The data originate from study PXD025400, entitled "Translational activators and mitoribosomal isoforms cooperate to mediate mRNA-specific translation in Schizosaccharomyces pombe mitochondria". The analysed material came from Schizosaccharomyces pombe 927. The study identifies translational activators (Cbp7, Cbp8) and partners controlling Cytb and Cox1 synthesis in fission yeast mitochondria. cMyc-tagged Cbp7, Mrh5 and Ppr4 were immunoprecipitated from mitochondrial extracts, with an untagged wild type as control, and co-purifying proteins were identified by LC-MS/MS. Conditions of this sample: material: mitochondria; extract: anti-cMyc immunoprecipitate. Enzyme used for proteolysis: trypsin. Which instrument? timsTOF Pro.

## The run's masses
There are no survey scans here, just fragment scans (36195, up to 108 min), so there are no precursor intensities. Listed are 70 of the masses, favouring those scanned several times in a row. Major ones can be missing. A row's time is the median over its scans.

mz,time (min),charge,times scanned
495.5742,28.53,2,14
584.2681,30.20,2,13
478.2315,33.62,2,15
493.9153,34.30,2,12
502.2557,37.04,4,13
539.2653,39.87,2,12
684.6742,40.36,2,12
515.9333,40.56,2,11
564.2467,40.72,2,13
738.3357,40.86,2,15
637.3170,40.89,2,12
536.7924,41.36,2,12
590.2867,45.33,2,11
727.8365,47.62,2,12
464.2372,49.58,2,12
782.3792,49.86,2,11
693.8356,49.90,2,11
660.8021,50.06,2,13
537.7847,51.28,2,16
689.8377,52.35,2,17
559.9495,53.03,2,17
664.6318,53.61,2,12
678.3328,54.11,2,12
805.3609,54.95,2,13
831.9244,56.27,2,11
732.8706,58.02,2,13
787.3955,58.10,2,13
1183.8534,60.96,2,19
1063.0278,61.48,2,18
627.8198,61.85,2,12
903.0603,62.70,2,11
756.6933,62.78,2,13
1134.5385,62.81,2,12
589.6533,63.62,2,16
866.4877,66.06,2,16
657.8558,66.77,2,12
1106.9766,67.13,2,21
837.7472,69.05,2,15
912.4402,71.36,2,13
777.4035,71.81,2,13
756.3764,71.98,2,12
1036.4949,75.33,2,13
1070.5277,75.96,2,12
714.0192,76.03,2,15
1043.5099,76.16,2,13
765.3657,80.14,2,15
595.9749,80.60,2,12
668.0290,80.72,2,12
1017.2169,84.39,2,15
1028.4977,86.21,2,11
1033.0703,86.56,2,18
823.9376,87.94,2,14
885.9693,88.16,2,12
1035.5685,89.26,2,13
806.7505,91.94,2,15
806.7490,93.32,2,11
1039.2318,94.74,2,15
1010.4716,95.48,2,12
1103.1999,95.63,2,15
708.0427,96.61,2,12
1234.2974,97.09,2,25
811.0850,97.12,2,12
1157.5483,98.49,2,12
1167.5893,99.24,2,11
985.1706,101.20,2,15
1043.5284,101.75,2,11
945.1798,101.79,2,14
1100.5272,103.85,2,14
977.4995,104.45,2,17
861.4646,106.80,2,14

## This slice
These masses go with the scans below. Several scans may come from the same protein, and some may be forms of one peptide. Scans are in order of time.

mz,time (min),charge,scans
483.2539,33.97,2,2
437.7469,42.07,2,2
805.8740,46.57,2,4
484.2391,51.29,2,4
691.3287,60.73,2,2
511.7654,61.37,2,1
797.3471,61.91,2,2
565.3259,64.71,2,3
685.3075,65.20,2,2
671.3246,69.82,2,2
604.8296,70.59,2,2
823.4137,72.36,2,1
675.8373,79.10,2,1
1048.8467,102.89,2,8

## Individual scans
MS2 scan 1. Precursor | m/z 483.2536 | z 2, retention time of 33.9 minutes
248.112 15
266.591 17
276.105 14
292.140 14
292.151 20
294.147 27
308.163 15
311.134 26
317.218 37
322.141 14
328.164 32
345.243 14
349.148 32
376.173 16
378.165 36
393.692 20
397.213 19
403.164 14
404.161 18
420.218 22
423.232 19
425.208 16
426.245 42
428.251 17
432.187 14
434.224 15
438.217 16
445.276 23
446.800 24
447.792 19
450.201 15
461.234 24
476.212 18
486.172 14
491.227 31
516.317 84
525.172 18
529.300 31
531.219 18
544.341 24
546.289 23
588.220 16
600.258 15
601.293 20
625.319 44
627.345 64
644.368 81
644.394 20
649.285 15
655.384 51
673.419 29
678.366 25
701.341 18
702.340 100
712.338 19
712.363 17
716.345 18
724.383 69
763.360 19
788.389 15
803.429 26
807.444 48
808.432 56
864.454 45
Peak annotations:
- a3+, 294.147
- y3+, 317.218
- b3+, 322.141
- internal GYQ, 349.148
- y4-NH3+, 428.251
- b4-H2O+, 432.187
- y4+, 445.276
- b4+, 450.201
- internal YQAQ, 491.227
- y5+, 516.317
- y6-NH3+, 627.345
- y6+, 644.368
- b6+, 649.285
- y7+, 807.444
- y8+, 864.454
Proposed sequence: TGYQAQIGK
Posterior probability: 0.99
From: Probable eukaryotic translation initiation factor 2 subunit beta (tif212, P56329)

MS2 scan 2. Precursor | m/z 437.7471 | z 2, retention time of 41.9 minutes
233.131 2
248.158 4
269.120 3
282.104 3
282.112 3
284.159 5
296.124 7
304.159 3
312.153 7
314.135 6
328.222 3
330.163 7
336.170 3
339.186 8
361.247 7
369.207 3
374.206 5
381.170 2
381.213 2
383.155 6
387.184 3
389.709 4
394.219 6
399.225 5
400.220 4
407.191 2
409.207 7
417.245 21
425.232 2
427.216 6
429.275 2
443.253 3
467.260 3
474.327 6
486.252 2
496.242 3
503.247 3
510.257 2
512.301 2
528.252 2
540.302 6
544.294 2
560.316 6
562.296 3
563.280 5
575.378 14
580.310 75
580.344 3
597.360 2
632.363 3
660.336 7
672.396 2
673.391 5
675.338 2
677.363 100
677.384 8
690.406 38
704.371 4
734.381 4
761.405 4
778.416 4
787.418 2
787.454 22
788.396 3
Peak annotations:
- y2+, 248.158
- b3-H2O+, 282.112
- internal PDT-H2O, 296.124
- internal DTI-H2O, 312.153
- internal PDT, 314.135
- internal TIL, 328.222
- internal DTI, 330.163
- y3+, 361.247
- b4-H2O+, 383.155
- internal PDTI, 427.216
- internal DTIL, 443.253
- y4+, 474.327
- b5-H2O+, 496.242
- internal PDTIL, 540.302
- y5+, 575.378
- y6-H2O+, 672.396
- y6+, 690.406
- y7+, 787.454
Proposed sequence: SPDTILTK
Posterior probability: 0.99
From: Probable eukaryotic translation initiation factor 2 subunit beta (tif212, P56329)

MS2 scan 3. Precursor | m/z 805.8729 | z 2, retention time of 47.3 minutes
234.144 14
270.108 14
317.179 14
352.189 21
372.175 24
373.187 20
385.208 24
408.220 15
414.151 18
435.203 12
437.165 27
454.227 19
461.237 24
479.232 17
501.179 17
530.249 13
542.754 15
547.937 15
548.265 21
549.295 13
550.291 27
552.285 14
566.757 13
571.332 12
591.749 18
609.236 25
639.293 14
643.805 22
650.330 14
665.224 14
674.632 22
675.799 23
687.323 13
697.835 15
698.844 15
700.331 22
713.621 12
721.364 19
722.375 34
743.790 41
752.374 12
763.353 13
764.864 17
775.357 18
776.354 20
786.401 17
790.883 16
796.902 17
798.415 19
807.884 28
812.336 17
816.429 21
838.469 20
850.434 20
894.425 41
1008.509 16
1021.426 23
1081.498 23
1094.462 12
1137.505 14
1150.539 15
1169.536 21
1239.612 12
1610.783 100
Peak annotations:
- y2+, 234.144
- b3+, 372.175
- b5+, 530.249
- y5+, 549.295
- y6+, 650.330
- y14-H2O++, 675.799
- y7+, 721.364
- b8+, 775.357
- y11+, 1081.498
- y12-H2O+, 1150.539
Proposed sequence: ELEASSTGDATSDLSK
Posterior probability: 0.90
From: Probable eukaryotic translation initiation factor 2 subunit beta (tif212, P56329)

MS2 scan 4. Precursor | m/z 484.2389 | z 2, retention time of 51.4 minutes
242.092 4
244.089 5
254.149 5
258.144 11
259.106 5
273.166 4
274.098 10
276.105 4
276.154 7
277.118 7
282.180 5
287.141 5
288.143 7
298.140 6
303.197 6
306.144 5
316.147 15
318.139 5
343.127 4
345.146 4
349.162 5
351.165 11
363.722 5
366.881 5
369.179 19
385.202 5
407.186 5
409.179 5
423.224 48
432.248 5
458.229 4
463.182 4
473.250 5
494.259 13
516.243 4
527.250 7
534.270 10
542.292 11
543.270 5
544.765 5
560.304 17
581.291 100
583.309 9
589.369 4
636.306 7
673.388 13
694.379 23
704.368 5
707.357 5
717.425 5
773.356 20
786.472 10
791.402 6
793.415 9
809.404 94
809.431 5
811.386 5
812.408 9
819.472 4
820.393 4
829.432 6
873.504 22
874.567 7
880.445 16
Peak annotations:
- y2-H2O+, 258.144
- internal FE-H2O, 259.106
- y2+, 276.154
- internal FE, 277.118
- internal SAF, 306.144
- b4-H2O+, 369.179
- y3+, 423.224
- y4+, 494.259
- b6-H2O+, 527.250
- y5+, 581.291
- y6+, 694.379
- y7-H2O+, 791.402
- y7+, 809.404
- y8+, 880.445
Proposed sequence: SADLSAFEK
Posterior probability: 0.99
From: Probable eukaryotic translation initiation factor 2 subunit beta (tif212, P56329)

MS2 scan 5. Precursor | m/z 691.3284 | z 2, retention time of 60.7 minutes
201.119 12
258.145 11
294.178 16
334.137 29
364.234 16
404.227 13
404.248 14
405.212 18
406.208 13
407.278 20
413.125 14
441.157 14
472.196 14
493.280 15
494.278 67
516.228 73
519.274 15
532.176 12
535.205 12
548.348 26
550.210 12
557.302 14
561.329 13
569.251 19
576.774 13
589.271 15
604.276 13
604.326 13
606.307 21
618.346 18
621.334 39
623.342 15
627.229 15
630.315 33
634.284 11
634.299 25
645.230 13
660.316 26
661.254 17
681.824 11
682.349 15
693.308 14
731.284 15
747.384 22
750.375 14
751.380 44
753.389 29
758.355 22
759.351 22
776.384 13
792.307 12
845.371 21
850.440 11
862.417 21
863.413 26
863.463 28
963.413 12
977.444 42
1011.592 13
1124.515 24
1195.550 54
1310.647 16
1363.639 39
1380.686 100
Peak annotations:
- b3+, 258.145
- y4+, 404.248
- b4+, 405.212
- y5+, 519.274
- y11-H2O++, 589.271
- y6+, 618.346
- y7+, 747.384
- b8-H2O+, 845.371
- y8+, 862.417
- y9+, 977.444
- y10+, 1124.515
- y11+, 1195.550
Proposed sequence: SVAFDDEVDAVSK
Posterior probability: 0.99
From: Probable eukaryotic translation initiation factor 2 subunit beta (tif212, P56329)

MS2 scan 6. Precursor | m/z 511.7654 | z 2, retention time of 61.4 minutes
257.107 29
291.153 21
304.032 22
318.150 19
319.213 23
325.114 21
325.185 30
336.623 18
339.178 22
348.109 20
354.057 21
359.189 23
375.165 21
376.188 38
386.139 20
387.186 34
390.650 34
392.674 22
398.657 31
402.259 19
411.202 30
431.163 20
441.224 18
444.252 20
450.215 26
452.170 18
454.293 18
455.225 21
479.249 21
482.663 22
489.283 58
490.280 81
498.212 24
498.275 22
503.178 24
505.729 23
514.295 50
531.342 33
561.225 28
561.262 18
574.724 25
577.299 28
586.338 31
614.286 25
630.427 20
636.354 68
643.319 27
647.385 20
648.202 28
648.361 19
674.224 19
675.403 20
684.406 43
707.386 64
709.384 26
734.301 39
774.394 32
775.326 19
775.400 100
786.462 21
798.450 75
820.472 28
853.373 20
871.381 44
Peak annotations:
- y3+, 376.188
- b4+, 387.186
- y4+, 489.283
- y5+, 636.354
- y6+, 707.386
- y7+, 820.472
Proposed sequence: SDLAFLNSR
Posterior probability: 0.99
From: ER membrane protein complex subunit 5 (emc5, C6Y4A7)

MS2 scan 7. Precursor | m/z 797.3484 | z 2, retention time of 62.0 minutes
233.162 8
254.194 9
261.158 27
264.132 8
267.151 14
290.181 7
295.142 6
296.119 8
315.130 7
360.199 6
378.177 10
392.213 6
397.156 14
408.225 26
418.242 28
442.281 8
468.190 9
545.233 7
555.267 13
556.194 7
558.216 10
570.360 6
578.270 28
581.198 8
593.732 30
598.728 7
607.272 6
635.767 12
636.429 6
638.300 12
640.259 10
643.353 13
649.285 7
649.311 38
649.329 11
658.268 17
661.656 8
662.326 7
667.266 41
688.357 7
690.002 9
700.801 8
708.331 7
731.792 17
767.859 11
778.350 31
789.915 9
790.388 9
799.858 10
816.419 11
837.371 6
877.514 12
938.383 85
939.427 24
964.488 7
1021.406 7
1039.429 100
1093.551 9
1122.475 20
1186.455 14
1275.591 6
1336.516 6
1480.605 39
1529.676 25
Peak annotations:
- a2+, 233.162
- b2+, 261.158
- internal FF-CO, 267.151
- internal FF, 295.142
- b3+, 408.225
- y4+, 418.242
- b4+, 555.267
- y5+, 578.270
- y10++, 593.732
- b5-H2O+, 638.300
- y6+, 649.311
- y11-H2O++, 658.268
- y11++, 667.266
- y12-H2O++, 731.792
- y7+, 778.350
- y8+, 938.383
- y9-H2O+, 1021.406
- y9+, 1039.429
- y10+, 1186.455
- y12+, 1480.605
Proposed sequence: IFFM[+15.9949]TC[+57.0215]EAC[+57.0215]GSVR
Posterior probability: 0.99
From: Probable eukaryotic translation initiation factor 2 subunit beta (tif212, P56329)

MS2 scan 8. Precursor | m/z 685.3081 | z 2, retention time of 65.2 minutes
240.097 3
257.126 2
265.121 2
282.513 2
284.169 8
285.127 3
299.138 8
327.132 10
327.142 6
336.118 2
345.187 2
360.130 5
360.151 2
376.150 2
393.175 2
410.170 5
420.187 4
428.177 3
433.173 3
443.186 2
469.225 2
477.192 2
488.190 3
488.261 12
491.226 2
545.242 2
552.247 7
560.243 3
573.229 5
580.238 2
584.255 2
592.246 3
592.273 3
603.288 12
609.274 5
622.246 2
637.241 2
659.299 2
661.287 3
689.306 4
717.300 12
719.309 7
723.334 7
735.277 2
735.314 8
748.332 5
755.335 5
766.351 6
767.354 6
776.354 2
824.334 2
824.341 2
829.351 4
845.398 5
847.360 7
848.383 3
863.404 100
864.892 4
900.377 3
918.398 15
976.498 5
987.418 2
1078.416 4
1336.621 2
Peak annotations: none made
Proposed sequence: unassigned

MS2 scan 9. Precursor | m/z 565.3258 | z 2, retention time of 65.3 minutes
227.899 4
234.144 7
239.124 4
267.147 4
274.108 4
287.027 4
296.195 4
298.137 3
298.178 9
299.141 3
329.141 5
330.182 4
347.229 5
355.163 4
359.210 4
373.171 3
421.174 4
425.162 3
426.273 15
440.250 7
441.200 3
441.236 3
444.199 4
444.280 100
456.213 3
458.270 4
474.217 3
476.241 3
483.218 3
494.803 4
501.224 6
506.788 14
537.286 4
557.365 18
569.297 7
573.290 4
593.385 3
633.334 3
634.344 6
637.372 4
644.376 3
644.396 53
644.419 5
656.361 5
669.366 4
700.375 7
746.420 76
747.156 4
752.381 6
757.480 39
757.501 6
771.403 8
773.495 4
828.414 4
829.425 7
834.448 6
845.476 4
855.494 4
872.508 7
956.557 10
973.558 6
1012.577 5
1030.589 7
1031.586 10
Peak annotations:
- y2+, 234.144
- internal SIP, 298.178
- y3+, 347.229
- b4-H2O+, 355.163
- b4+, 373.171
- y4-H2O+, 426.273
- y4+, 444.280
- y10-H2O++, 506.788
- y5+, 557.365
- b6+, 573.290
- y6+, 644.396
- y7+, 757.480
- y8+, 872.508
- y9+, 973.558
- y10-H2O+, 1012.577
- y10+, 1030.589
Proposed sequence: VGTDISIPLSK
Posterior probability: 0.99
From: Conserved oligomeric Golgi complex subunit 8 (cog8, Q96WW5)

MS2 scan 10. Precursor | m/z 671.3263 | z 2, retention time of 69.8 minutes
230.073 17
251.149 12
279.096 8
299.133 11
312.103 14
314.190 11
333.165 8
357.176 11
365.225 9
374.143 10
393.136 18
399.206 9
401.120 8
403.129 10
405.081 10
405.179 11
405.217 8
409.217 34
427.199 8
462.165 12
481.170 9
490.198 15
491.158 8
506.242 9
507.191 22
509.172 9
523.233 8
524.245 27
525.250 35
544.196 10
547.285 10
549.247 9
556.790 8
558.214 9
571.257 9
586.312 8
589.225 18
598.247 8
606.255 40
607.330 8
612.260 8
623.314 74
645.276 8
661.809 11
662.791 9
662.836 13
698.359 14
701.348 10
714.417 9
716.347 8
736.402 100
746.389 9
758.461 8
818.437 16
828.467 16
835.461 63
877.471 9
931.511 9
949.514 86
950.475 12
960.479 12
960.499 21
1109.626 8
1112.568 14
Peak annotations:
- b2+, 230.073
- internal DY, 279.096
- b3+, 393.136
- y3+, 409.217
- y4-H2O+, 506.242
- b4+, 507.191
- y4+, 524.245
- y9++, 556.790
- b5-NH3+, 589.225
- b5+, 606.255
- y5+, 623.314
- y6+, 736.402
- y7-NH3+, 818.437
- y7+, 835.461
- y8-H2O+, 931.511
- y8+, 949.514
- y9+, 1112.568
Proposed sequence: DNYNVLVDYAR
Posterior probability: 0.99
From: Conserved oligomeric Golgi complex subunit 8 (cog8, Q96WW5)

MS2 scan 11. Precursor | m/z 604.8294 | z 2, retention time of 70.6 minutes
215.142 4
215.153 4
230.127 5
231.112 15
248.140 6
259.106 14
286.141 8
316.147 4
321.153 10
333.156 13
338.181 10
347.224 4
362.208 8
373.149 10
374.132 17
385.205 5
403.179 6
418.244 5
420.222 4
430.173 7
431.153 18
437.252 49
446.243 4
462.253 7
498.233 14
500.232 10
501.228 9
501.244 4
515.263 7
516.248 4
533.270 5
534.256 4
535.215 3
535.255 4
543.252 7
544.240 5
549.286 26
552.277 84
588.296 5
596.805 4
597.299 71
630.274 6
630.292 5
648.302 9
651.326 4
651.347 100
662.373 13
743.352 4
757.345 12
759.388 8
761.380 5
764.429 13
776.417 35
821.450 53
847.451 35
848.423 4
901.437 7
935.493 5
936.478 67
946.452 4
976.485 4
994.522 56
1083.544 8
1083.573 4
Peak annotations:
- b2+, 215.142
- internal FAN, 333.156
- y3+, 347.224
- b3+, 362.208
- internal IFAN, 446.243
- y4+, 462.253
- y5+, 549.286
- y6+, 662.373
- y7-NH3+, 759.388
- y7+, 776.417
- y8+, 847.451
- y9+, 994.522
Proposed sequence: TIFANISDISK
Posterior probability: 0.99
From: Probable eukaryotic translation initiation factor 2 subunit beta (tif212, P56329)
Probably co-isolated: QFNGLVDVYR, 2+, precursor 605.81. Ions: y2+ 338.181, y3+ 437.252, y4+ 552.277, y5+ 651.347, y6+ 764.429, y7+ 821.450, y8+ 935.493

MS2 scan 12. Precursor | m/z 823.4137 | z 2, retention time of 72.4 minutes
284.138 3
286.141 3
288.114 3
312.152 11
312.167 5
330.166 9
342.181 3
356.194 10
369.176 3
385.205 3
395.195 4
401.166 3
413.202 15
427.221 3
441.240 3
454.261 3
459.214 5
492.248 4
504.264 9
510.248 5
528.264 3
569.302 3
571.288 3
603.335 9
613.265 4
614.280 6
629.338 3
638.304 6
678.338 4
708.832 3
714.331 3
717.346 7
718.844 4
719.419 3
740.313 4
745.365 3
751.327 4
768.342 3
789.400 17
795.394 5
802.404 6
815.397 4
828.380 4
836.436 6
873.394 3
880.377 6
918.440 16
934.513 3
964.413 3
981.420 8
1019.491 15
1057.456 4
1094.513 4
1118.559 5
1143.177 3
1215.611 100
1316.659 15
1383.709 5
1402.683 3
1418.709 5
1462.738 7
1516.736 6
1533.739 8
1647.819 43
Peak annotations:
- internal GEV, 286.141
- b3-H2O+, 312.152
- b3+, 330.166
- internal GEVD, 401.166
- b4-H2O+, 413.202
- internal PVTE, 427.221
- y4+, 504.264
- y9++, 510.248
- b5+, 528.264
- y5+, 603.335
- y7+, 789.400
- y8+, 918.440
- y9+, 1019.491
- y10+, 1118.559
- y11+, 1215.611
- y12+, 1316.659
Proposed sequence: DLTTPVTEGEVDELK
Posterior probability: 0.99
From: Probable eukaryotic translation initiation factor 2 subunit beta (tif212, P56329)

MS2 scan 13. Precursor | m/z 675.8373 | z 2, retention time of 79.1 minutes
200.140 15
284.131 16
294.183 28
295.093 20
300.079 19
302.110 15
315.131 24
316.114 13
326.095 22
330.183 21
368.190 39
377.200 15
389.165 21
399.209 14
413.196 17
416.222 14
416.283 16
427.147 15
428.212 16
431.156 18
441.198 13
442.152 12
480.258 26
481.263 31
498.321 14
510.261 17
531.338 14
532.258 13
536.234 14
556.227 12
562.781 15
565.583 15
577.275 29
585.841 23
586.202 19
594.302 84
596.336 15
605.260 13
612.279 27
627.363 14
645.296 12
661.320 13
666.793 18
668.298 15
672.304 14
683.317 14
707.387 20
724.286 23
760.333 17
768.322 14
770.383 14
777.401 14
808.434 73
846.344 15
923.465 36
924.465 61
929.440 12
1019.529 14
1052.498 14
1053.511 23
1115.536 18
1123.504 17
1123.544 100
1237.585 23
Peak annotations:
- a2+, 200.140
- y2+, 294.183
- internal NAE, 315.131
- internal AED, 316.114
- b4+, 428.212
- y3+, 480.258
- y4-NH3+, 577.275
- y4+, 594.302
- y5+, 707.387
- y6+, 808.434
- y7+, 923.465
- y8+, 1052.498
- y9+, 1123.544
- y10+, 1237.585
Proposed sequence: INAEDTINWFK
Posterior probability: 0.99
From: Large ribosomal subunit protein uL5A (rpl1101, P0CT77)

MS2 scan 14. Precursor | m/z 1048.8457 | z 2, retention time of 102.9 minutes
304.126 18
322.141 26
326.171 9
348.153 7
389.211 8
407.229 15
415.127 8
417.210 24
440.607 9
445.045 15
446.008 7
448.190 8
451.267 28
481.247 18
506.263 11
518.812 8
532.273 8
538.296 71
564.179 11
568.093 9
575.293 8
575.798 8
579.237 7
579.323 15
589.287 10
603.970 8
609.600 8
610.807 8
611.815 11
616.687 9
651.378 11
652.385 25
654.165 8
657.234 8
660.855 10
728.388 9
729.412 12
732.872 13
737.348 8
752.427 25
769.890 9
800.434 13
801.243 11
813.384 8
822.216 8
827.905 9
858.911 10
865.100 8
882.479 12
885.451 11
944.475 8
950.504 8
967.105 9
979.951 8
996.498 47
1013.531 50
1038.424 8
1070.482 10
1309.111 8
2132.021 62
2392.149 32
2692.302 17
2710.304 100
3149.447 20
Peak annotations: none made
Proposed sequence: none found

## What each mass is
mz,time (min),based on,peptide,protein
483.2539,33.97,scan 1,TGYQAQIGK,tif212
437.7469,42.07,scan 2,SPDTILTK,tif212
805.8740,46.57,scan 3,ELEASSTGDATSDLSK,tif212
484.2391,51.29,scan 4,SADLSAFEK,tif212
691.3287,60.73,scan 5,SVAFDDEVDAVSK,tif212
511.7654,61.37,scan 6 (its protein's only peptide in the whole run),SDLAFLNSR,emc5 (rests on one peptide)
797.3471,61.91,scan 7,IFFM[+15.9949]TC[+57.0215]EAC[+57.0215]GSVR,tif212
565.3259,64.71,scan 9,VGTDISIPLSK,cog8
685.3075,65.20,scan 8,unknown,-
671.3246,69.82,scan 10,DNYNVLVDYAR,cog8
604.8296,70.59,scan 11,TIFANISDISK,tif212
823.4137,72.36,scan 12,DLTTPVTEGEVDELK,tif212
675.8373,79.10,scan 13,INAEDTINWFK,rpl1101
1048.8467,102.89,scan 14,unknown,-

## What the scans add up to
- Scans 1, 2, 3, 4, 5, 7, 11 and 12: 8 peptides of Probable eukaryotic translation initiation factor 2 subunit beta (tif212, P56329). These scans cover residues 27-39, 63-77, 124-148, 209-219, 278-285, 289-301 and 308-316 of its 321 residues.
- Scans 9 and 10: 2 peptides of Conserved oligomeric Golgi complex subunit 8 (cog8, Q96WW5). These scans cover residues 50-60 and 349-359 of its 378 residues.